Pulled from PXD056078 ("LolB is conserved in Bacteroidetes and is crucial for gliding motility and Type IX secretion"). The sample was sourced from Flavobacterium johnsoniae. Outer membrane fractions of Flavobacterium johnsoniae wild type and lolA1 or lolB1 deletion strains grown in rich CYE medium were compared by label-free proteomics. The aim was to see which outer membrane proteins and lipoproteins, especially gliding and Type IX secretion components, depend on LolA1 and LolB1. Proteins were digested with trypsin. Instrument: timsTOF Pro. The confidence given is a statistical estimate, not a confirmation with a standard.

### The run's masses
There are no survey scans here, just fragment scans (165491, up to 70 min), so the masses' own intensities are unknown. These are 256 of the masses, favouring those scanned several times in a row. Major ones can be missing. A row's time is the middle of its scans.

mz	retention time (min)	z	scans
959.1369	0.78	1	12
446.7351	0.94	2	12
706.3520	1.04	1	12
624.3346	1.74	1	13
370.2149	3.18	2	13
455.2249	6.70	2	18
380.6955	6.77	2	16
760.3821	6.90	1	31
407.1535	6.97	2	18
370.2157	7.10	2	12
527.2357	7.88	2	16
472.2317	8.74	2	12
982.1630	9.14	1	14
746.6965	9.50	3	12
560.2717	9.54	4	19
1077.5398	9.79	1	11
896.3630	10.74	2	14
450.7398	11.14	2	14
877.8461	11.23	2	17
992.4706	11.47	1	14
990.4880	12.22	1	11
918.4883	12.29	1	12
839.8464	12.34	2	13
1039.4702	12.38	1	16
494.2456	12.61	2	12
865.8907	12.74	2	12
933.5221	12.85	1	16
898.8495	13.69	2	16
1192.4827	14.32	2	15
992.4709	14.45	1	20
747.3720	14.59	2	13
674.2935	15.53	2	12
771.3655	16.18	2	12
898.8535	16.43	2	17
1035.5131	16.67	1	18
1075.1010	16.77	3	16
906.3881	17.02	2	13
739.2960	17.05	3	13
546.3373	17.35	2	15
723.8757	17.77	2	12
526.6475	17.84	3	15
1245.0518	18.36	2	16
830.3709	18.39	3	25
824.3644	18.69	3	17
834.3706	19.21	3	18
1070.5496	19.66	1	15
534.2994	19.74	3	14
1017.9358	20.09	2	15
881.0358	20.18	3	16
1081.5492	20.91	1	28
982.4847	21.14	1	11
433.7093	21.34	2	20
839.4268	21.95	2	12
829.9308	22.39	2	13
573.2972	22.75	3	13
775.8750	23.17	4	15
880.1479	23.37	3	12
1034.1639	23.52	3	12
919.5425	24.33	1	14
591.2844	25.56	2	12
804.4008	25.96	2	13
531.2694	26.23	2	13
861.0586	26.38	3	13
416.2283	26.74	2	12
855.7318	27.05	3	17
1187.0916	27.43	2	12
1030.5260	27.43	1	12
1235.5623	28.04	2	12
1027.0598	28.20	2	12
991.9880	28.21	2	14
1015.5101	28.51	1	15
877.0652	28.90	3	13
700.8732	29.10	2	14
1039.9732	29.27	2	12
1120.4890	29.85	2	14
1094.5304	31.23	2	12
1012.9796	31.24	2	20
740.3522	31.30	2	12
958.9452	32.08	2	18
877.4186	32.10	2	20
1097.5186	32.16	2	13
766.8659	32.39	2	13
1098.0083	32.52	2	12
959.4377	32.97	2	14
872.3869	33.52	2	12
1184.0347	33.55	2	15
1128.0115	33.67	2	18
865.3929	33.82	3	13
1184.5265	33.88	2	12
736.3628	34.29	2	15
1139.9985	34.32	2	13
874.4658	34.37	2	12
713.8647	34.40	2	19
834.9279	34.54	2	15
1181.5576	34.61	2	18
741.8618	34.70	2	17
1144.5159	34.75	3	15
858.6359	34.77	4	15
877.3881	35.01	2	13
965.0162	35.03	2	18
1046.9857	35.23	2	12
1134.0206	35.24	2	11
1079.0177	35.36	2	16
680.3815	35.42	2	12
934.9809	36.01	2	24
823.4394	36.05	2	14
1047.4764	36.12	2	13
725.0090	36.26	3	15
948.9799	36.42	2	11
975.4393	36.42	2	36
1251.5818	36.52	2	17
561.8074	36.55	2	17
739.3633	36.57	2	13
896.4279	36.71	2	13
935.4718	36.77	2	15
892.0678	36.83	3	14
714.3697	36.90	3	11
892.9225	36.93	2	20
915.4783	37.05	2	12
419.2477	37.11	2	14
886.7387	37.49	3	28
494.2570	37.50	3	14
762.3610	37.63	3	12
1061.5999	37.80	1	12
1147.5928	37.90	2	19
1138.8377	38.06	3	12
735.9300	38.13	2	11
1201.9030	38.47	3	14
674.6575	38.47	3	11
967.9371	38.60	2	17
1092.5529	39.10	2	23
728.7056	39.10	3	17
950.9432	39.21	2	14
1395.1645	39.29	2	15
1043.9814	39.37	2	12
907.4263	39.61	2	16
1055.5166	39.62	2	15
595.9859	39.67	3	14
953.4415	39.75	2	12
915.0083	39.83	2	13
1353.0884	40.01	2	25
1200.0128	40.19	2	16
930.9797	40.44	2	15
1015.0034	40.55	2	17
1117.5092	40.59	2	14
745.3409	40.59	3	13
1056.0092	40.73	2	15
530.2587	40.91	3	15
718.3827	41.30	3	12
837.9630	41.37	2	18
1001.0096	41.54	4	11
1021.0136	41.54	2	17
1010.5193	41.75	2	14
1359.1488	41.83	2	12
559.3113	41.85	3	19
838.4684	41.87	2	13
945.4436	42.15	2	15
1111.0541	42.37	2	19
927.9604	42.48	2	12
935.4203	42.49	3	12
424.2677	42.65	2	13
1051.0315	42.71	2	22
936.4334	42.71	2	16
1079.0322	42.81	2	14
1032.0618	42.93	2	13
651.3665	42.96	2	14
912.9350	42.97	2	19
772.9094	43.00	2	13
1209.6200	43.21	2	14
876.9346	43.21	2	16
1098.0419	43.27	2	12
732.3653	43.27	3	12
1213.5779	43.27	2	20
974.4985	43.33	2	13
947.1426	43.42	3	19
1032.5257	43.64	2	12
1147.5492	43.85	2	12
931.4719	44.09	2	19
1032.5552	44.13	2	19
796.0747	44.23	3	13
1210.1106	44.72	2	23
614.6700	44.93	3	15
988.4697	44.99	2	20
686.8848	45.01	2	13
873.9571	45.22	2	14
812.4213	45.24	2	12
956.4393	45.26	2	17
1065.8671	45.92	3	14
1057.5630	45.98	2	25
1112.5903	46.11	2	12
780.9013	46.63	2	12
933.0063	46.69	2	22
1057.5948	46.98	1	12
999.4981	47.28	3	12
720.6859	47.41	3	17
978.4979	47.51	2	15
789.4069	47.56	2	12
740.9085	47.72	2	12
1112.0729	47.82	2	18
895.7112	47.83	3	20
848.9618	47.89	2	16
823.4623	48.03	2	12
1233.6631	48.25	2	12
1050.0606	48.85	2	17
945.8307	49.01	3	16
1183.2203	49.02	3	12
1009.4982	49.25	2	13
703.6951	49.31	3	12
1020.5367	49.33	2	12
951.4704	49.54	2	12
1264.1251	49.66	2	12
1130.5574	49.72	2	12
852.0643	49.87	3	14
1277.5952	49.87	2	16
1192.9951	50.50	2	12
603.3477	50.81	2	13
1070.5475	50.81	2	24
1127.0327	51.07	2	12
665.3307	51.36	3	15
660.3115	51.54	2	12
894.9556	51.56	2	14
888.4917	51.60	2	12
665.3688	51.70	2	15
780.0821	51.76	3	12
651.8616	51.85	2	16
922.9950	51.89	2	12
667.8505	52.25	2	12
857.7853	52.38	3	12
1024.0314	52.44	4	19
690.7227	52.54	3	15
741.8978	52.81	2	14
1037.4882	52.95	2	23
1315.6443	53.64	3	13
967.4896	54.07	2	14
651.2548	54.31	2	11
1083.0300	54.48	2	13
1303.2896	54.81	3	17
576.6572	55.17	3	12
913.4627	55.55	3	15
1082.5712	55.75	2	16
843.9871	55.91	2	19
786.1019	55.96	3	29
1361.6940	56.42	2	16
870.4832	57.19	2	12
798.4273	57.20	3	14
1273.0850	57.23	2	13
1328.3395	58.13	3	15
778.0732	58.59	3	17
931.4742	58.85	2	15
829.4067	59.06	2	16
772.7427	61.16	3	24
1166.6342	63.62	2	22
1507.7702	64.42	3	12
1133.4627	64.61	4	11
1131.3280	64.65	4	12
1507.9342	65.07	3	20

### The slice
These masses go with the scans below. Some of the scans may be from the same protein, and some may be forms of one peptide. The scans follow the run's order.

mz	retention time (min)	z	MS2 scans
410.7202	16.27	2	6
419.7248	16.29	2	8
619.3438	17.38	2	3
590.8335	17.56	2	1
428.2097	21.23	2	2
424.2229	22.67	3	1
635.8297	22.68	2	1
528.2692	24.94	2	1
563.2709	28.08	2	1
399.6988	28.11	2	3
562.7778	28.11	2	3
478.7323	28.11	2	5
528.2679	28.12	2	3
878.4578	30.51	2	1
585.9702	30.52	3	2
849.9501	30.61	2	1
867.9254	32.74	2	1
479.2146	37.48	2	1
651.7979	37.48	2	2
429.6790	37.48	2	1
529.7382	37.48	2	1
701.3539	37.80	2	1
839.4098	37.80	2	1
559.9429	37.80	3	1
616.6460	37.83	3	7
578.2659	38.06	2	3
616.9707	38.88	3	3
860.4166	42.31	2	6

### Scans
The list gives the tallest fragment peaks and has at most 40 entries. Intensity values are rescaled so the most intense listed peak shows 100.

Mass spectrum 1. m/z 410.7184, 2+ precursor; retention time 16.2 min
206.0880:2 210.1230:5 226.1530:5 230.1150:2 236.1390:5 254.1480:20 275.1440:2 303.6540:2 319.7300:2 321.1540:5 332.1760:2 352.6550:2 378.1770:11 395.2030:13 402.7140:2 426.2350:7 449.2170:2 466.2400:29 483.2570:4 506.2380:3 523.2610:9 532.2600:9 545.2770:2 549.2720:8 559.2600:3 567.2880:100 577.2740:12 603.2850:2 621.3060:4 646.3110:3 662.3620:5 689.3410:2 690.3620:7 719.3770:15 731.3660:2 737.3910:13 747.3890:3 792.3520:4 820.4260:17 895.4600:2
Peak identities: y3 at 395.2030, y4 at 466.2400, y5 at 567.2880, y7 at 737.3910, b3 at 254.1480, b5 at 426.2350, b6 at 483.2570, b7 at 646.3110, y2-NH3 at 321.1540, y3-NH3 at 378.1770, y4-NH3 at 449.2170, y5-H2O at 549.2720, y5-H2O++ at 275.1440, y6-H2O at 662.3620, y6-NH3++ at 332.1760, y7-H2O at 719.3770, b3-H2O at 236.1390, a3 at 226.1530, prec at 820.4260, internal-TAG at 230.1150
Candidates, best first:
#1 T[-18.0106]GITAGYR (fair, 80%)
From: Outer membrane protein beta-barrel domain-containing protein (Fjoh_1311, A5FKD0), if the peptide is right

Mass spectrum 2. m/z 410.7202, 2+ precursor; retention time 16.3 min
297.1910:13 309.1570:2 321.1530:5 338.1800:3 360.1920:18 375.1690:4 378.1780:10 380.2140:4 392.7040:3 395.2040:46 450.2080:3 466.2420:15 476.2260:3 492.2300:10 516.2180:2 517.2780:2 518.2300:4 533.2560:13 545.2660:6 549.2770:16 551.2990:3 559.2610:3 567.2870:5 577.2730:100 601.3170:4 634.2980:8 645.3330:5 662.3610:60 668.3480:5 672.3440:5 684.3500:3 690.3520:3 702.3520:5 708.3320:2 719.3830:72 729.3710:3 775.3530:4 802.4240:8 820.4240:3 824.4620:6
Peak identities: y2 at 338.1800, y3 at 395.2040, y4 at 466.2420, y5 at 549.2770, y6 at 662.3610, y7 at 719.3830, y7++ at 360.1920, y2-NH3 at 321.1530, y3-NH3 at 378.1780, y6-NH3 at 645.3330, y7-NH3 at 702.3520, prec at 820.4240
Candidates, best first:
#1 TGIT[-18.0106]AGYR (good, 90%)
From: Outer membrane protein beta-barrel domain-containing protein (Fjoh_1311, A5FKD0)

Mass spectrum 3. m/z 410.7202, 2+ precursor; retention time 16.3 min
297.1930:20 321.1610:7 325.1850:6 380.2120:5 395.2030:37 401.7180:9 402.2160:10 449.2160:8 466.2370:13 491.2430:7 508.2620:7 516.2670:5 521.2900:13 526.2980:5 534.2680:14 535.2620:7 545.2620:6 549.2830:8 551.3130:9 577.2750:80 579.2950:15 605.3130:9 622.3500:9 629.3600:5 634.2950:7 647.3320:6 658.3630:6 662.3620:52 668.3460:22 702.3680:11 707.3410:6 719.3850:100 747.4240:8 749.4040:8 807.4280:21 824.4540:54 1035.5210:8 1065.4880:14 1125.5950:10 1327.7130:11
The same precursor as scan 2 and at about the same time. Shared peaks include scan 2's y3, y4, y5, y6 and y7.
Peak identities: y3 at 395.2030, y4 at 466.2370, y5 at 549.2830, y6 at 662.3620, y7 at 719.3850, y2-NH3 at 321.1610, y4-NH3 at 449.2160, prec-H2O++ at 401.7180, internal-GIT[-18.0106]A at 325.1850
Candidates, best first:
#1 TGIT[-18.0106]AGYR (good, 90%)
From: Outer membrane protein beta-barrel domain-containing protein (Fjoh_1311, A5FKD0)

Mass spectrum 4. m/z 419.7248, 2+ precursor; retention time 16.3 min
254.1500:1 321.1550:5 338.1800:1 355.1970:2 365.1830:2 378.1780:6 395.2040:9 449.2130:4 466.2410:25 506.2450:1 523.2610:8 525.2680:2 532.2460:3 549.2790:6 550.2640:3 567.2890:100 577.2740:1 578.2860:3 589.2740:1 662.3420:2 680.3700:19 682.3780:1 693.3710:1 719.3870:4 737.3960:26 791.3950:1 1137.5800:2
Relative to scan 2, the neutral mass is about 18.01 Da heavier. Recurring here: scan 2's y2, y3 and y4. Moved by the same mass: scan 2's y5 to 567.2890, y6 to 680.3700, y7 to 737.3960.
Peak identities: y2 at 338.1800, y3 at 395.2040, y4 at 466.2410, y5 at 567.2890, y6 at 680.3700, y7 at 737.3960, y2-NH3 at 321.1550, y3-NH3 at 378.1780, y4-NH3 at 449.2130, y5-H2O at 549.2790, y5-NH3 at 550.2640, y7-H2O at 719.3870, b3-H2O at 254.1500, b4-H2O at 355.1970
Candidates, best first:
#1 TGITAGYR (firm, 99%)
From: Outer membrane protein beta-barrel domain-containing protein (Fjoh_1311, A5FKD0)

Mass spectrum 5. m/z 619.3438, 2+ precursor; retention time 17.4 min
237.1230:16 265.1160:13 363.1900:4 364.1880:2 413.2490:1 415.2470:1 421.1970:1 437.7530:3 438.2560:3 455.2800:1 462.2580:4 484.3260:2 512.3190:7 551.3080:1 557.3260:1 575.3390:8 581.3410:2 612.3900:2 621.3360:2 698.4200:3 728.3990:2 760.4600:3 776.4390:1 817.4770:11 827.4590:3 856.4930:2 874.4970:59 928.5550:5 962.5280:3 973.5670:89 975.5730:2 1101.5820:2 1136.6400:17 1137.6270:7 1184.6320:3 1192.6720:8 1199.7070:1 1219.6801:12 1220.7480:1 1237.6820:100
Peak identities: y3 at 363.1900, y4 at 462.2580, y5 at 575.3390, y6 at 760.4600, y7 at 817.4770, y8 at 874.4970, y8++ at 437.7530, y9 at 973.5670, y10 at 1136.6400, b2 at 265.1160, b3 at 364.1880, b7 at 776.4390, b8++ at 438.2560, b9 at 962.5280, y5-H2O at 557.3260, y8-H2O at 856.4930, a2 at 237.1230, prec at 1237.6820, internal-GGK[+57.0215]L at 413.2490
Candidates, best first:
#1 TYVGGK[+57.0215]LVSEK (good, 90%)
From: Outer membrane protein beta-barrel domain-containing protein (Fjoh_1311, A5FKD0)

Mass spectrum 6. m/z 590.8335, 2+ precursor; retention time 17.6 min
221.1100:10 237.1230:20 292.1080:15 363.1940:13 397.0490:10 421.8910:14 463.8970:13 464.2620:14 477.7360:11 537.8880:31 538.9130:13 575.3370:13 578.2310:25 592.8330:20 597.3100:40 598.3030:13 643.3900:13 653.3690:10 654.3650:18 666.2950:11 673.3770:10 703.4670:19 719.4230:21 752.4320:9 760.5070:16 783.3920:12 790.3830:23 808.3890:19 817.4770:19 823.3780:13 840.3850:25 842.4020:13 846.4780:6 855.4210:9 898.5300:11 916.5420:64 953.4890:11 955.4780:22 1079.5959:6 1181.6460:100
Against scan 5, the neutral mass is about 57.02 Da lighter. Recurring here: that scan's y3 and y5. Moved by the same mass: scan 5's b7 to 719.4230, y8 to 817.4770, y9 to 916.5420, y10 to 1079.5959.
Peak identities: y3 at 363.1940, y5 at 575.3370, y8 at 817.4770, y9 at 916.5420, y10 at 1079.5959, b7 at 719.4230, y9-H2O at 898.5300, a2 at 237.1230
Candidates, best first:
#1 TYVGGKLVSEK (firm, 99%)
From: Outer membrane protein beta-barrel domain-containing protein (Fjoh_1311, A5FKD0)

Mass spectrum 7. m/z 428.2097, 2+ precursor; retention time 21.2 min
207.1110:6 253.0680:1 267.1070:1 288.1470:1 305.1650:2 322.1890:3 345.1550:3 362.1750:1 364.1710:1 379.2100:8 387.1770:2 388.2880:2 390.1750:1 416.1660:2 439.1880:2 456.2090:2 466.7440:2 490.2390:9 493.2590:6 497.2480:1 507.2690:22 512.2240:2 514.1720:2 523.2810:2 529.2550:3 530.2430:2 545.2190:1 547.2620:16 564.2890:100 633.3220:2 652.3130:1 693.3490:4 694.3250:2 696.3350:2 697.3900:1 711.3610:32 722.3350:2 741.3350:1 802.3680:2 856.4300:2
Peak identities: y2 at 322.1890, y3 at 379.2100, y4 at 507.2690, y5 at 564.2890, y6 at 711.3610, y2-NH3 at 305.1650, y4-NH3 at 490.2390, y5-NH3 at 547.2620, y6-NH3 at 694.3250
Candidates, best first:
#1 GSFGQGFR (firm, 99%)
From: Outer membrane protein beta-barrel domain-containing protein (Fjoh_1311, A5FKD0)

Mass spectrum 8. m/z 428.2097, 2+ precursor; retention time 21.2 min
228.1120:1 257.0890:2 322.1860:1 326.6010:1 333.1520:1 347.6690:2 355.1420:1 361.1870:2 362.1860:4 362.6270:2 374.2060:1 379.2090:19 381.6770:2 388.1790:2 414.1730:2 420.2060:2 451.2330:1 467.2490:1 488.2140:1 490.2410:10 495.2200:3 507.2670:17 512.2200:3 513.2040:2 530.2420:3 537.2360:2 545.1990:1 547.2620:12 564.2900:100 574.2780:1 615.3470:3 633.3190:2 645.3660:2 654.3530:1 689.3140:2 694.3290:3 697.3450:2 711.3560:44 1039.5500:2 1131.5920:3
Same precursor as scan 7 and at about the same time. Recurring here: scan 7's y2, y3, y4, y5 and y6.
Peak identities: y2 at 322.1860, y3 at 379.2090, y4 at 507.2670, y5 at 564.2900, y6 at 711.3560, y3-NH3 at 362.1860, y4-NH3 at 490.2410, y5-NH3 at 547.2620, y6-NH3 at 694.3290, y6-NH3++ at 347.6690
Candidates, best first:
#1 GSFGQGFR (firm, 99%)
From: Outer membrane protein beta-barrel domain-containing protein (Fjoh_1311, A5FKD0)

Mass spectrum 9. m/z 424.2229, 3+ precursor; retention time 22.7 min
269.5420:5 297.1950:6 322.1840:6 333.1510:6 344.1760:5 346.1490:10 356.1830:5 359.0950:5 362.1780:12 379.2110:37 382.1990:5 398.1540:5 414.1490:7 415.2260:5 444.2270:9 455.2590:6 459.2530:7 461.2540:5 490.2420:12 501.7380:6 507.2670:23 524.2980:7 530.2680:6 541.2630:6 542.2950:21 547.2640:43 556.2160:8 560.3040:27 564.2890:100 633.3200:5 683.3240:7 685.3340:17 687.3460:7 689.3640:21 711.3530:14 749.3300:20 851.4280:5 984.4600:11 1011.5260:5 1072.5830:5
Against scan 7, the neutral mass is about 415.24 Da heavier. Shared peaks include scan 7's y2, y3, y4, y5 and y6.
Peak identities: y2 at 322.1840, y3 at 379.2110, y4 at 507.2670, y5 at 564.2890, y6 at 711.3530, y6++ at 356.1830, b6 at 560.3040, y3-NH3 at 362.1780, y4-NH3 at 490.2420, y5-NH3 at 547.2640, b3-H2O at 297.1950, b5-H2O at 455.2590, b6-H2O at 542.2950, b7-H2O at 689.3640
Candidates, best first:
#1 KSVTGSFGQGFR (good, 90%)
From: Outer membrane protein beta-barrel domain-containing protein (Fjoh_1311, A5FKD0)

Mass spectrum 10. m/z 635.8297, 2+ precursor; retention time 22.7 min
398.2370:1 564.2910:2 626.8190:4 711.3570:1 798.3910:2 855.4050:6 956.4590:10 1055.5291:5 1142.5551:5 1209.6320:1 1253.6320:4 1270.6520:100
Peak identities: y5 at 564.2910, y6 at 711.3570, y7 at 798.3910, y8 at 855.4050, y9 at 956.4590, y10 at 1055.5291, y11 at 1142.5551, b4-H2O at 398.2370, prec-H2O++ at 626.8190, prec at 1270.6520
Candidates, best first:
#1 KSVTGSFGQGFR (firm, 99%)
From: Outer membrane protein beta-barrel domain-containing protein (Fjoh_1311, A5FKD0)

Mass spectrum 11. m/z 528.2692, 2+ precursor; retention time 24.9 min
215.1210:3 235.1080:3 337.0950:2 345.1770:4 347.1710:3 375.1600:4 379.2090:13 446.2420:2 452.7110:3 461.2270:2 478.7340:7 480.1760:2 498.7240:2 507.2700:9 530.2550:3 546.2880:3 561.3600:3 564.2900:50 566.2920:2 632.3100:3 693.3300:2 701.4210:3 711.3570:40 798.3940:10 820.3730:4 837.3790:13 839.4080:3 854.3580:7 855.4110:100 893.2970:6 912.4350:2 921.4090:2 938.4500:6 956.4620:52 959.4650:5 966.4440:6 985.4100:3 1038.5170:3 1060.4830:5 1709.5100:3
Against scan 7, the neutral mass is about 200.12 Da heavier. Recurring here: scan 7's y3, y4, y5 and y6.
Peak identities: y3 at 379.2090, y4 at 507.2700, y5 at 564.2900, y6 at 711.3570, y7 at 798.3940, y8 at 855.4110, y9 at 956.4620, y9++ at 478.7340, b4 at 345.1770, y9-H2O at 938.4500, internal-SF at 235.1080
Candidates, best first:
#1 VTGSFGQGFR (firm, 99%)
From: Outer membrane protein beta-barrel domain-containing protein (Fjoh_1311, A5FKD0)

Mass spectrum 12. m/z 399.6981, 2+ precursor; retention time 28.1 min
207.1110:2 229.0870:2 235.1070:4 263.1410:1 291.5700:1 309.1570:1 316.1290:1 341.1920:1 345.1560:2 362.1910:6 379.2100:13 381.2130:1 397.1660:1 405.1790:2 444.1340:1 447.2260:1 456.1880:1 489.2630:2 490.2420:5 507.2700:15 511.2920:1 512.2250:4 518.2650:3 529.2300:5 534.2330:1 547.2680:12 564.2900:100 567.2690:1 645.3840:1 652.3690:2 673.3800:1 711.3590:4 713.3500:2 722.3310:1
Compared with scan 7, this peptide measures about 57.02 Da lighter. The peaks in common include that scan's y3, y4, y5 and y6.
Peak identities: y3 at 379.2100, y4 at 507.2700, y5 at 564.2900, y6 at 711.3590, b2 at 235.1070, y4-NH3 at 490.2420, y5-NH3 at 547.2680, a2 at 207.1110
Candidates, best first:
#1 SFGQGFR (firm, 99%)
From: Outer membrane protein beta-barrel domain-containing protein (Fjoh_1311, A5FKD0)

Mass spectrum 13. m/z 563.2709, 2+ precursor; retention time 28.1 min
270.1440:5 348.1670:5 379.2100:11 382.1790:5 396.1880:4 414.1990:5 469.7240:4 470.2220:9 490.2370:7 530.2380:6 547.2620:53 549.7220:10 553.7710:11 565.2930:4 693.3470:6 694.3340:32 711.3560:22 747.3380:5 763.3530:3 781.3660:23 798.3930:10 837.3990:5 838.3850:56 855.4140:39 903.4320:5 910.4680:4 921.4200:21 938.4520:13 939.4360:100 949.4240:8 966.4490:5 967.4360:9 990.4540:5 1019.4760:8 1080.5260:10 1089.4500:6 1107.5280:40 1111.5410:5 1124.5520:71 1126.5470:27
Peak identities: nothing assigned
Candidates, best first: unidentified

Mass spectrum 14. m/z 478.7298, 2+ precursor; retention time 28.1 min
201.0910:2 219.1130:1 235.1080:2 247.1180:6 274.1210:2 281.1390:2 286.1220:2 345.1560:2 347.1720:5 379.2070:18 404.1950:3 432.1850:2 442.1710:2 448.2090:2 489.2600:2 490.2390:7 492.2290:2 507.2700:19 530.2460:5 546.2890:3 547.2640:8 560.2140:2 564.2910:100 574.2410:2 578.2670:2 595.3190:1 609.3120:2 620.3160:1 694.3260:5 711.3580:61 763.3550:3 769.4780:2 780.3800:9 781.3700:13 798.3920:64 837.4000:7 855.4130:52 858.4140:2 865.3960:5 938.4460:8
Compared with scan 11, the neutral mass is about 99.08 Da lighter. Shared peaks include scan 11's y3, y4, y5, y6, y7 and y8.
Peak identities: y3 at 379.2070, y4 at 507.2700, y5 at 564.2910, y6 at 711.3580, y7 at 798.3920, y8 at 855.4130, y4-H2O at 489.2600, y4-NH3 at 490.2390, y5-NH3 at 547.2640, y6-NH3 at 694.3260, y7-H2O at 780.3800, y7-NH3 at 781.3700, y8-H2O at 837.4000, b5-H2O at 432.1850, internal-SF at 235.1080
Candidates, best first:
#1 TGSFGQGFR (firm, 99%)
From: Outer membrane protein beta-barrel domain-containing protein (Fjoh_1311, A5FKD0)

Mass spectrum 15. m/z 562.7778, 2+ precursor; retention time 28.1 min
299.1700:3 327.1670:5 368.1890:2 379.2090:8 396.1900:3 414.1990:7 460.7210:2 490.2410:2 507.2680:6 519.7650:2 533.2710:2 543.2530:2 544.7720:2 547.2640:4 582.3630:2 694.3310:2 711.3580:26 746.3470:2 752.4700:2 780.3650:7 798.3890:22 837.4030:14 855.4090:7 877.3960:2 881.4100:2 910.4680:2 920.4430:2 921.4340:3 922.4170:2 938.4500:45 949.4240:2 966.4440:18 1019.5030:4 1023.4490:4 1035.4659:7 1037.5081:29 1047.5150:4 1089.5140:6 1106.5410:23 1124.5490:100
Compared with scan 11, the neutral mass is about 69.02 Da heavier. Shared peaks include that scan's y3, y4, y6, y7 and y8. Moved by the same mass: scan 11's b4 to 414.1990 (b5 here).
Peak identities: y3 at 379.2090, y4 at 507.2680, y6 at 711.3580, y7 at 798.3890, y8 at 855.4090, y9 at 938.4500, y10 at 1037.5081, b4 at 327.1670, b5 at 414.1990, b8 at 746.3470, y4-NH3 at 490.2410, y5-NH3 at 547.2640, y6-NH3 at 694.3310, y8-H2O at 837.4030, y9-H2O at 920.4430, y9-H2O++ at 460.7210, y10-H2O at 1019.5030, b5-H2O at 396.1900, b6-H2O at 543.2530, a4 at 299.1700, prec at 1124.5490
Candidates, best first:
#1 SVT[-18.0106]GSFGQGFR (good, 85%)
From: Outer membrane protein beta-barrel domain-containing protein (Fjoh_1311, A5FKD0)

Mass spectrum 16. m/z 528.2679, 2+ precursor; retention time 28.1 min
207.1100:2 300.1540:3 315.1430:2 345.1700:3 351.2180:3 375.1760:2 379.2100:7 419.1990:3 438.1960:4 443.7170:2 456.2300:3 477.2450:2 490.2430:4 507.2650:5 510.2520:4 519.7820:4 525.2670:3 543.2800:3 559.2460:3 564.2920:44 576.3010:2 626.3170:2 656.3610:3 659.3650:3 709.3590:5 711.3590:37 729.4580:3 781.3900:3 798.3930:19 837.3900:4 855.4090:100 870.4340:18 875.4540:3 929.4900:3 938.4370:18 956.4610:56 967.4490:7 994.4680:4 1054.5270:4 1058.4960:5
Same precursor as scan 11, but 3 min later. Recurring here: scan 11's y3, y4, y5, y6, y7, y8 and y9.
Peak identities: y3 at 379.2100, y4 at 507.2650, y5 at 564.2920, y6 at 711.3590, y7 at 798.3930, y8 at 855.4090, y9 at 956.4610, y4-NH3 at 490.2430, y8-H2O at 837.3900, y8-H2O++ at 419.1990, y9-H2O at 938.4370
Candidates, best first:
#1 VTGSFGQGFR (firm, 99%)
From: Outer membrane protein beta-barrel domain-containing protein (Fjoh_1311, A5FKD0)

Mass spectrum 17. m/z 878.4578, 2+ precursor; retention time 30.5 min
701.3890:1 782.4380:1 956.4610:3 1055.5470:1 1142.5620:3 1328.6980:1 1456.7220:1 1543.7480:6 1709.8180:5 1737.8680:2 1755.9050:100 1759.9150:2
Peak identities: y9 at 956.4610, y11 at 1142.5620, y13 at 1456.7220, y14 at 1543.7480, b6 at 701.3890, b7-H2O at 782.4380, prec at 1755.9050
Candidates, best first:
#1 LVSEK[+57.0215]SVTGSFGQGFR (speculative, 35%)
From: Outer membrane protein beta-barrel domain-containing protein (Fjoh_1311, A5FKD0), if the peptide is right

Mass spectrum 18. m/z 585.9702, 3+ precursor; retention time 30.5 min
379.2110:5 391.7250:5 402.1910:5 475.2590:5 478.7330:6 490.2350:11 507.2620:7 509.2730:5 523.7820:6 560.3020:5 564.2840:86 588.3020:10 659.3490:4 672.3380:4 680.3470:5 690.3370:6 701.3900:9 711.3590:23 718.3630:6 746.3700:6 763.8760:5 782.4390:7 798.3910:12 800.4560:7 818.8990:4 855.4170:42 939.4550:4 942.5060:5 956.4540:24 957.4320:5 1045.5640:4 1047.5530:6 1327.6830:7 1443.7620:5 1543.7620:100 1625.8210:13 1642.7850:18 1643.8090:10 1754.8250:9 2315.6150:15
Compared with scan 9, this peptide measures about 485.24 Da heavier. Recurring here: scan 9's y3, y4, y5 and y6. Moved by the same mass: scan 9's b6 to 1045.5640 (b10 here).
Peak identities: y3 at 379.2110, y4 at 507.2620, y5 at 564.2840, y6 at 711.3590, y7 at 798.3910, y8 at 855.4170, y9 at 956.4540, y9++ at 478.7330, y12 at 1327.6830, y14 at 1543.7620, b6 at 701.3900, b7 at 800.4560, b10 at 1045.5640, y4-NH3 at 490.2350, y9-NH3 at 939.4550, y14-NH3++ at 763.8760, y15-NH3 at 1625.8210, b7-H2O at 782.4390, b7-H2O++ at 391.7250, b11-NH3++ at 588.3020, b13-H2O++ at 680.3470
Candidates, best first:
#1 LVSEK[+57.0215]SVTGSFGQGFR (fair, 65%)
From: Outer membrane protein beta-barrel domain-containing protein (Fjoh_1311, A5FKD0), if the peptide is right

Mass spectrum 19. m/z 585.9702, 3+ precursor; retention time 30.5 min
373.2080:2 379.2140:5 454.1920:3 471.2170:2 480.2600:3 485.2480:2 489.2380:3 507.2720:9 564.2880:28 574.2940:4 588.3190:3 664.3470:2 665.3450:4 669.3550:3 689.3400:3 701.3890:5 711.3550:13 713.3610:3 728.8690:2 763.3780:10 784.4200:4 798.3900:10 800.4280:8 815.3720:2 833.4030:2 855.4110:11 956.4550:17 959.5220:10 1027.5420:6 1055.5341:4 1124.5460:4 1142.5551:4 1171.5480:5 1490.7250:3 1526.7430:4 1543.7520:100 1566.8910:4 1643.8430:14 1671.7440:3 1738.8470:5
Compared with scan 9, this peptide measures about 485.24 Da heavier. Recurring here: that scan's y3, y4, y5 and y6.
Peak identities: y3 at 379.2140, y4 at 507.2720, y5 at 564.2880, y6 at 711.3550, y7 at 798.3900, y8 at 855.4110, y9 at 956.4550, y10 at 1055.5341, y11 at 1142.5551, y12++ at 664.3470, y13++ at 728.8690, y14 at 1543.7520, b6 at 701.3890, y11-H2O at 1124.5460, y14-NH3 at 1526.7430, y14-H2O++ at 763.3780, b10-H2O at 1027.5420
Candidates, best first:
#1 LVSEK[+57.0215]SVTGSFGQGFR (good, 85%)
From: Outer membrane protein beta-barrel domain-containing protein (Fjoh_1311, A5FKD0)

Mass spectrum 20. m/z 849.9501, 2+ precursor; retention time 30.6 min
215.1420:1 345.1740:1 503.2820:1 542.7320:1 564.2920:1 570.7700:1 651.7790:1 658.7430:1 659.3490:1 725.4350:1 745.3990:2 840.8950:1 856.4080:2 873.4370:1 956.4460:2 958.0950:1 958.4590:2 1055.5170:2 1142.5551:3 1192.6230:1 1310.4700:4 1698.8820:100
Compared with scan 19, this peptide measures about 57.00 Da lighter. Recurring here: that scan's y5, y9, y10 and y11.
Peak identities: y5 at 564.2920, y9 at 956.4460, y10 at 1055.5170, y11 at 1142.5551, b12 at 1192.6230, prec at 1698.8820
Candidates, best first:
#1 LVSEKSVTGSFGQGFR (good, 90%)
From: Outer membrane protein beta-barrel domain-containing protein (Fjoh_1311, A5FKD0)

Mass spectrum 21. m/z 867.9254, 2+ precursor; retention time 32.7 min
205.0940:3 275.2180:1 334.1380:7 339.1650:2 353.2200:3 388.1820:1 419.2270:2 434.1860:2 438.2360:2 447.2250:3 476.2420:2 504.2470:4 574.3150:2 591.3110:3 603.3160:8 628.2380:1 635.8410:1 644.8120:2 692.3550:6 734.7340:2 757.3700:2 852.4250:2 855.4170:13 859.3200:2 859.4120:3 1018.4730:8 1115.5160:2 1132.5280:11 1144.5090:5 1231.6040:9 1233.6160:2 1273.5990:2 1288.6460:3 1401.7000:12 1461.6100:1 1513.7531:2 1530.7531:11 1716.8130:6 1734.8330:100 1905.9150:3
Peak identities: y5 at 591.3110, y6 at 692.3550, y7 at 855.4170, y8 at 1018.4730, y9 at 1132.5280, y10 at 1231.6040, y11++ at 644.8120, y12 at 1401.7000, y13 at 1530.7531, b2 at 205.0940, b3 at 334.1380, b4 at 447.2250, b5 at 504.2470, b6 at 603.3160, b10 at 1144.5090, y9-NH3 at 1115.5160, y13-NH3++ at 757.3700, a4 at 419.2270, prec-NH3++ at 859.4120, prec at 1734.8330
Candidates, best first:
#1 GFELGVNYYTSNDKK (firm, 99%)
From: Outer membrane protein beta-barrel domain-containing protein (Fjoh_1311, A5FKD0)

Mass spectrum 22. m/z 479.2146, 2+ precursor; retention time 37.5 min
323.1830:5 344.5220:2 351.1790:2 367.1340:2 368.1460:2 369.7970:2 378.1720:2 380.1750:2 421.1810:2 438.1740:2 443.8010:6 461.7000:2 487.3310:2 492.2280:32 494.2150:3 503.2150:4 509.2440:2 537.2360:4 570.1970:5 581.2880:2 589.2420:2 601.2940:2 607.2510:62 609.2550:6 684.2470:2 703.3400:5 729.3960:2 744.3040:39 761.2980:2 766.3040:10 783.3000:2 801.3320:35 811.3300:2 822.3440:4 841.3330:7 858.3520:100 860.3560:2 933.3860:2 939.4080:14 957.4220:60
Peak identities: y3 at 421.1810, y4 at 492.2280, y5 at 607.2510, y6 at 744.3040, y7 at 801.3320, y8 at 858.3520, b4 at 351.1790, b6 at 537.2360, b8 at 783.3000, y5-H2O at 589.2420, y8-NH3 at 841.3330, a4 at 323.1830, a6 at 509.2440, prec at 957.4220, internal-GGHD at 367.1340
Candidates, best first:
#1 VGGHDAMDR (firm, 99%)
From: Outer membrane protein beta-barrel domain-containing protein (Fjoh_1311, A5FKD0)

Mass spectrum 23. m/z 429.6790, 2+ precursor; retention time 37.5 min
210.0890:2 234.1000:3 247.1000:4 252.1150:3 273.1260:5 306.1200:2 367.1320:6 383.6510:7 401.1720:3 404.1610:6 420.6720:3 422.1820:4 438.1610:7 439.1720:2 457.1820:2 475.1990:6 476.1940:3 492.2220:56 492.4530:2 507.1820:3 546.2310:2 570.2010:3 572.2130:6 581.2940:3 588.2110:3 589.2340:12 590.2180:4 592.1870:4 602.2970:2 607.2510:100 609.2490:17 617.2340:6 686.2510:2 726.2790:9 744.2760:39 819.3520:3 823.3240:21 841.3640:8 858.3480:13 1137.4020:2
Peak identities: y4 at 492.2220, y5 at 607.2510, y7++ at 401.1720, b4 at 367.1320, y3-NH3 at 404.1610, y4-NH3 at 475.1990, y5-H2O at 589.2340, y5-NH3 at 590.2180, b3-H2O at 234.1000, prec-H2O++ at 420.6720, prec at 858.3480
Candidates, best first:
#1 GGHDAMDR (tentative, 60%)
From: Outer membrane protein beta-barrel domain-containing protein (Fjoh_1311, A5FKD0), if the peptide is right

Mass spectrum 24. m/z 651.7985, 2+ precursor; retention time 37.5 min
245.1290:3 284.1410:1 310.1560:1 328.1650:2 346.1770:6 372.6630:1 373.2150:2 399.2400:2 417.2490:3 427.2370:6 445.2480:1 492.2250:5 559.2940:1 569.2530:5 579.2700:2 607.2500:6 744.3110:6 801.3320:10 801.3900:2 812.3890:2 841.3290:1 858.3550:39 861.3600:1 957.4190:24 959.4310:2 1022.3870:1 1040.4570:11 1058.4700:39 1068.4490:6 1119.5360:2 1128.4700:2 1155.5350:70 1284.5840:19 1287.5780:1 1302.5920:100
Relative to scan 22, the neutral mass is about 345.17 Da heavier. Shared peaks include scan 22's y4, y5, y6, y7 and y8. Moved by the same mass: scan 22's b8 to 1128.4700 (b11 here).
Peak identities: y4 at 492.2250, y5 at 607.2500, y6 at 744.3110, y6++ at 372.6630, y7 at 801.3320, y8 at 858.3550, y9 at 957.4190, y10 at 1058.4700, y11 at 1155.5350, b2 at 245.1290, b3 at 346.1770, b4 at 445.2480, b6 at 559.2940, b11 at 1128.4700, y8-NH3 at 841.3290, y10-H2O at 1040.4570, y11-H2O++ at 569.2530, b3-H2O at 328.1650, b4-H2O at 427.2370, a4 at 417.2490, prec at 1302.5920
Candidates, best first:
#1 FPTVGGHDAMDR (firm, 99%)
From: Outer membrane protein beta-barrel domain-containing protein (Fjoh_1311, A5FKD0)

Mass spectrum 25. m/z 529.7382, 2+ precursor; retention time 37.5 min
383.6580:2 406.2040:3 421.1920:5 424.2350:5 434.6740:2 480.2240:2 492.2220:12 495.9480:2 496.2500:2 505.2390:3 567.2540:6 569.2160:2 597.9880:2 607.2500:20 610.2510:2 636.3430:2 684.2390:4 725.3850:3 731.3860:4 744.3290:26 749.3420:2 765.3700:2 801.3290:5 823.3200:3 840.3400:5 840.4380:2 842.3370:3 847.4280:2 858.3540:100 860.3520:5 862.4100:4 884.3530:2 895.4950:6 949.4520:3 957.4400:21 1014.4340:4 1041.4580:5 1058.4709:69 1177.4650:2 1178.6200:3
Relative to scan 22, the neutral mass is about 101.05 Da heavier. Recurring here: that scan's y3, y4, y5, y7 and y8. Moved by the same mass: that scan's b8 to 884.3530 (b9 here).
Peak identities: y3 at 421.1920, y4 at 492.2220, y5 at 607.2500, y7 at 801.3290, y8 at 858.3540, b6 at 567.2540, b9 at 884.3530, y8-H2O at 840.3400, prec at 1058.4709
Candidates, best first:
#1 TVGGHDAMDR (firm, 99%)
From: Outer membrane protein beta-barrel domain-containing protein (Fjoh_1311, A5FKD0)

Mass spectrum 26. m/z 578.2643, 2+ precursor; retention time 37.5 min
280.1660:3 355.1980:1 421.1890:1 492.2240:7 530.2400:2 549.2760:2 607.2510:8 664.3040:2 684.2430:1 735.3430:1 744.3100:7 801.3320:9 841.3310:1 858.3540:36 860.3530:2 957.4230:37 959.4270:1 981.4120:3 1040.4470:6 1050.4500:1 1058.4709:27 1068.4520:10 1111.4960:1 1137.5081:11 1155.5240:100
Compared with scan 25, this peptide measures about 97.05 Da heavier. Shared peaks include that scan's y3, y4, y5, y7 and y8. Moved by the same mass: scan 25's b6 to 664.3040 (b7 here), b9 to 981.4120 (b10 here).
Peak identities: y3 at 421.1890, y4 at 492.2240, y5 at 607.2510, y6 at 744.3100, y7 at 801.3320, y8 at 858.3540, y9 at 957.4230, y10 at 1058.4709, b4 at 355.1980, b6 at 549.2760, b7 at 664.3040, b8 at 735.3430, b10 at 981.4120, y8-NH3 at 841.3310, b3-H2O at 280.1660, prec at 1155.5240
Candidates, best first:
#1 PTVGGHDAMDR (firm, 99%)
From: Outer membrane protein beta-barrel domain-containing protein (Fjoh_1311, A5FKD0)

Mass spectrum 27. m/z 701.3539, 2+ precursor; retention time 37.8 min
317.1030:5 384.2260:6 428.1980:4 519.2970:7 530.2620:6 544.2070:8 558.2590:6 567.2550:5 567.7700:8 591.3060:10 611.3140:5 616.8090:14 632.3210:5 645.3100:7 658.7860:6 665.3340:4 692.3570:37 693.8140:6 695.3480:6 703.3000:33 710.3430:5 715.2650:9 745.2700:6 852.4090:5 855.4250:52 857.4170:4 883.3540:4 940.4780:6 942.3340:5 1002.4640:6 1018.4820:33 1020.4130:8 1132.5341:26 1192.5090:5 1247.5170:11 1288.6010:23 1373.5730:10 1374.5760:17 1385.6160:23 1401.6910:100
Relative to scan 21, this peptide measures about 333.14 Da lighter. The peaks in common include that scan's y5, y6, y7, y8 and y9.
Peak identities: y5 at 591.3060, y6 at 692.3570, y7 at 855.4250, y8 at 1018.4820, y9 at 1132.5341, y11 at 1288.6010, b4 at 384.2260, b6 at 710.3430, y9-NH3++ at 558.2590, b5-NH3 at 530.2620, prec at 1401.6910
Candidates, best first:
#1 LGVNYYTSNDKK (firm, 99%)
From: Outer membrane protein beta-barrel domain-containing protein (Fjoh_1311, A5FKD0)

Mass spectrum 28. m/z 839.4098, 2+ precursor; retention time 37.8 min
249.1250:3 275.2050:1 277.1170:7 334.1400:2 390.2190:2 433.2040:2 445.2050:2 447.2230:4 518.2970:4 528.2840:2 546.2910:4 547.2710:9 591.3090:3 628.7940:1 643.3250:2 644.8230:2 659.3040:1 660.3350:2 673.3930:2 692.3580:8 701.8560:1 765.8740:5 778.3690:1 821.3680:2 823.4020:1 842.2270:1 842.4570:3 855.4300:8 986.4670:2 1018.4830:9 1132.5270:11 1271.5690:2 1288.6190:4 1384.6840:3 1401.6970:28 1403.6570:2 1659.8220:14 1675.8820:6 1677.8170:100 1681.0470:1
Relative to scan 21, this peptide measures about 57.03 Da lighter. Recurring here: that scan's y5, y6, y7, y8, y9 and y12. Moved by the same mass: that scan's b5 to 447.2230 (b4 here), b6 to 546.2910 (b5 here).
Peak identities: y2 at 275.2050, y5 at 591.3090, y6 at 692.3580, y7 at 855.4300, y8 at 1018.4830, y9 at 1132.5270, y11 at 1288.6190, y12 at 1401.6970, y13++ at 765.8740, b2 at 277.1170, b4 at 447.2230, b5 at 546.2910, b6 at 660.3350, b7 at 823.4020, b8 at 986.4670, y12-NH3 at 1384.6840, b5-H2O at 528.2840, b11-NH3 at 1271.5690, a2 at 249.1250, a5 at 518.2970, prec at 1677.8170, internal-SNDK at 445.2050
Candidates, best first:
#1 FELGVNYYTSNDKK (firm, 99%)
From: Outer membrane protein beta-barrel domain-containing protein (Fjoh_1311, A5FKD0)

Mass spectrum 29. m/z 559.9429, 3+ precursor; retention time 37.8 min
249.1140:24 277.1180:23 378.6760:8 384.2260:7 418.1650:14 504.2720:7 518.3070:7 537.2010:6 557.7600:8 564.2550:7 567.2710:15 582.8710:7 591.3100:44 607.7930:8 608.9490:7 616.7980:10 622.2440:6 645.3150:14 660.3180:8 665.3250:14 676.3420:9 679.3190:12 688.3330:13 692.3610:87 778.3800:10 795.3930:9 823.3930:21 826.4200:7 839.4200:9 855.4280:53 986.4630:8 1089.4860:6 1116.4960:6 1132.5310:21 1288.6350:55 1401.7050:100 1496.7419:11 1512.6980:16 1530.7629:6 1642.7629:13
The same neutral mass as scan 28, at another charge and at about the same time. The peaks in common include scan 28's b7, b8, y5, y6, y7, y9, y11 and y12.
Peak identities: y4 at 504.2720, y5 at 591.3100, y6 at 692.3610, y7 at 855.4280, y9 at 1132.5310, y11 at 1288.6350, y12 at 1401.7050, y13 at 1530.7629, b2 at 277.1180, b7 at 823.3930, b8 at 986.4630, y9-H2O++ at 557.7600, y10-NH3++ at 607.7930, internal-LGVN at 384.2260
Candidates, best first:
#1 FELGVNYYTSNDKK (firm, 99%)
From: Outer membrane protein beta-barrel domain-containing protein (Fjoh_1311, A5FKD0)

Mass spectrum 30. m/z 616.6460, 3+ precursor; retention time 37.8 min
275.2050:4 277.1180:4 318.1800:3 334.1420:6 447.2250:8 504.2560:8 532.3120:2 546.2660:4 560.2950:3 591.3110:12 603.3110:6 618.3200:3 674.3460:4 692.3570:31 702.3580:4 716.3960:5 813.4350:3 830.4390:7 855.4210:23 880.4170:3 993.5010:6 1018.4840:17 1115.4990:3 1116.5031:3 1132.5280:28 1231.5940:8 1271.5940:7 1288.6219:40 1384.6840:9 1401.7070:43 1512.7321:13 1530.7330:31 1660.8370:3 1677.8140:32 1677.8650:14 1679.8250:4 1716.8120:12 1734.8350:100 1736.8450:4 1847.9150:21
Against scan 21, this peptide measures about 113.08 Da heavier. Shared peaks include that scan's y5, y6, y7, y8, y9, y10, y12 and y13. Moved by the same mass: scan 21's b2 to 318.1800 (b3 here), b3 to 447.2250 (b4 here), b6 to 716.3960 (b7 here).
Peak identities: y2 at 275.2050, y5 at 591.3110, y6 at 692.3570, y7 at 855.4210, y8 at 1018.4840, y9 at 1132.5280, y10 at 1231.5940, y11 at 1288.6219, y12 at 1401.7070, y13 at 1530.7330, y14 at 1677.8140, y15 at 1734.8350, b3 at 318.1800, b4 at 447.2250, b7 at 716.3960, b8 at 830.4390, b9 at 993.5010, y6-H2O at 674.3460, y9-NH3 at 1115.4990, y11-NH3 at 1271.5940, y12-NH3 at 1384.6840, y13-H2O at 1512.7321, y15-H2O at 1716.8120, prec at 1847.9150, internal-FE at 277.1180, internal-GFE at 334.1420, y9-NH3 iso1 at 1116.5031
Candidates, best first:
#1 IGFELGVNYYTSNDKK (firm, 99%)
From: Outer membrane protein beta-barrel domain-containing protein (Fjoh_1311, A5FKD0)

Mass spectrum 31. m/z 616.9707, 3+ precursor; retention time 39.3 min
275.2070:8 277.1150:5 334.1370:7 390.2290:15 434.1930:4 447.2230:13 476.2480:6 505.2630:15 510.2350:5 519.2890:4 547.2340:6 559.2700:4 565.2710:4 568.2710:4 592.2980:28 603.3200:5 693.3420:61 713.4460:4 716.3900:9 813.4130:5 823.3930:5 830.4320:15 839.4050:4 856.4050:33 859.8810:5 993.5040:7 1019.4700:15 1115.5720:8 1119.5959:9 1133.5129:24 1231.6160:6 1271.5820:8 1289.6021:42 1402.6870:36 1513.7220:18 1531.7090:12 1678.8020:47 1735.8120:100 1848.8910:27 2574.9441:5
Relative to scan 30, the neutral mass is about 0.97 Da heavier. The peaks in common include scan 30's b4, b7, b8, b9 and y2. Shifted by that mass: scan 30's y5 to 592.2980, y6 to 693.3420, y7 to 856.4050, y8 to 1019.4700, y9 to 1133.5129.
Peak identities: y2 at 275.2070, y3 at 390.2290, y4 at 505.2630, y5 at 592.2980, y6 at 693.3420, y7 at 856.4050, y8 at 1019.4700, y8++ at 510.2350, y9 at 1133.5129, y11 at 1289.6021, y12 at 1402.6870, y13 at 1531.7090, y14 at 1678.8020, y15 at 1735.8120, b4 at 447.2230, b7 at 716.3900, b8 at 830.4320, b9 at 993.5040, y11-H2O at 1271.5820, y13-H2O at 1513.7220, b8-NH3 at 813.4130, prec at 1848.8910, internal-GFE at 334.1370
Candidates, best first:
#1 IGFELGVNYYTSN[+0.9840]DKK (firm, 99%)
From: Outer membrane protein beta-barrel domain-containing protein (Fjoh_1311, A5FKD0)

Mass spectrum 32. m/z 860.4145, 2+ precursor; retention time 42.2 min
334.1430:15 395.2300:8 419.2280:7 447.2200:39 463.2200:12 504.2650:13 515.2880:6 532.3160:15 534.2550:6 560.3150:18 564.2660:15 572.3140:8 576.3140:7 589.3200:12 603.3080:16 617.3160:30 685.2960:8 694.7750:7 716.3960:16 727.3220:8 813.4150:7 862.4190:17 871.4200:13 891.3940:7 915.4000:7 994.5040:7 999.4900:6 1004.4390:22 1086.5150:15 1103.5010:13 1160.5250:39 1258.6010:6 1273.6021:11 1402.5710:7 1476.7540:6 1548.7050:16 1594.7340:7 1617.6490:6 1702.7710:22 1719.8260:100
Relative to scan 30, this peptide measures about 128.10 Da lighter. Shared peaks include scan 30's b4 and b7. Shifted by that mass: scan 30's y5 to 463.2200 (y4 here), y6 to 564.2660 (y5 here), y7 to 727.3220 (y6 here), y9 to 1004.4390 (y8 here), y10 to 1103.5010 (y9 here).
Peak identities: y4 at 463.2200, y5 at 564.2660, y6 at 727.3220, y8 at 1004.4390, y9 at 1103.5010, y10 at 1160.5250, y11 at 1273.6021, b4 at 447.2200, b5 at 560.3150, b7 at 716.3960, b8-NH3 at 813.4150, a4 at 419.2280, a5 at 532.3160, prec at 1719.8260, internal-GFE at 334.1430
Candidates, best first:
#1 IGFELGVNYYTSNDK (firm, 99%)
From: Outer membrane protein beta-barrel domain-containing protein (Fjoh_1311, A5FKD0)

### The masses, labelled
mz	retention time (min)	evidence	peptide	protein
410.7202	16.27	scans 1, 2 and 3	TGIT[-18.0106]AGYR	Outer membrane protein beta-barrel domain-containing protein (A5FKD0)
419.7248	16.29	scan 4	TGITAGYR	Outer membrane protein beta-barrel domain-containing protein (A5FKD0)
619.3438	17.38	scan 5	TYVGGK[+57.0215]LVSEK	Outer membrane protein beta-barrel domain-containing protein (A5FKD0)
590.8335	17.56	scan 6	TYVGGKLVSEK	Outer membrane protein beta-barrel domain-containing protein (A5FKD0)
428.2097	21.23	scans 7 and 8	GSFGQGFR	Outer membrane protein beta-barrel domain-containing protein (A5FKD0)
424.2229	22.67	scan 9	KSVTGSFGQGFR	Outer membrane protein beta-barrel domain-containing protein (A5FKD0)
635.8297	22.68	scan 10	KSVTGSFGQGFR	Outer membrane protein beta-barrel domain-containing protein (A5FKD0)
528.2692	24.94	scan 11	VTGSFGQGFR	Outer membrane protein beta-barrel domain-containing protein (A5FKD0)
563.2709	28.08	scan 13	no label	-
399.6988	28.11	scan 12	SFGQGFR	Outer membrane protein beta-barrel domain-containing protein (A5FKD0)
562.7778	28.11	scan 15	SVT[-18.0106]GSFGQGFR	Outer membrane protein beta-barrel domain-containing protein (A5FKD0)
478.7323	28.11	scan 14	TGSFGQGFR	Outer membrane protein beta-barrel domain-containing protein (A5FKD0)
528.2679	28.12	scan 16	VTGSFGQGFR	Outer membrane protein beta-barrel domain-containing protein (A5FKD0)
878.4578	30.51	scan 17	LVSEK[+57.0215]SVTGSFGQGFR (only a guess)	Outer membrane protein beta-barrel domain-containing protein (A5FKD0), if the peptide is right
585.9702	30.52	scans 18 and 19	LVSEK[+57.0215]SVTGSFGQGFR	Outer membrane protein beta-barrel domain-containing protein (A5FKD0)
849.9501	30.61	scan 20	LVSEKSVTGSFGQGFR	Outer membrane protein beta-barrel domain-containing protein (A5FKD0)
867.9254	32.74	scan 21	GFELGVNYYTSNDKK	Outer membrane protein beta-barrel domain-containing protein (A5FKD0)
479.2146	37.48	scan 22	VGGHDAMDR	Outer membrane protein beta-barrel domain-containing protein (A5FKD0)
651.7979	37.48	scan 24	FPTVGGHDAMDR	Outer membrane protein beta-barrel domain-containing protein (A5FKD0)
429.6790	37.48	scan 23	GGHDAMDR (uncertain)	Outer membrane protein beta-barrel domain-containing protein (A5FKD0), if the peptide is right
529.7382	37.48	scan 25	TVGGHDAMDR	Outer membrane protein beta-barrel domain-containing protein (A5FKD0)
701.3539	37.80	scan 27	LGVNYYTSNDKK	Outer membrane protein beta-barrel domain-containing protein (A5FKD0)
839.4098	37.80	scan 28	FELGVNYYTSNDKK	Outer membrane protein beta-barrel domain-containing protein (A5FKD0)
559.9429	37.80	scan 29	FELGVNYYTSNDKK	Outer membrane protein beta-barrel domain-containing protein (A5FKD0)
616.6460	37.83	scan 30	IGFELGVNYYTSNDKK	Outer membrane protein beta-barrel domain-containing protein (A5FKD0)
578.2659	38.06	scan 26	PTVGGHDAMDR	Outer membrane protein beta-barrel domain-containing protein (A5FKD0)
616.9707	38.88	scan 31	IGFELGVNYYTSN[+0.9840]DKK	Outer membrane protein beta-barrel domain-containing protein (A5FKD0)
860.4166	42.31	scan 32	IGFELGVNYYTSNDK	Outer membrane protein beta-barrel domain-containing protein (A5FKD0)

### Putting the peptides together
- Scans 2, 3, 4, 5, 6, 7, 8, 9, 10, 11, 12, 14, 15, 16, 19, 20, 21, 22, 24, 25, 26, 27, 28, 29, 30, 31 and 32: 18 peptides of Outer membrane protein beta-barrel domain-containing protein (Fjoh_1311, A5FKD0). These scans cover residues 47-88 and 93-108 of its 308 residues. Scans 1, 17, 18 and 23 may belong here too.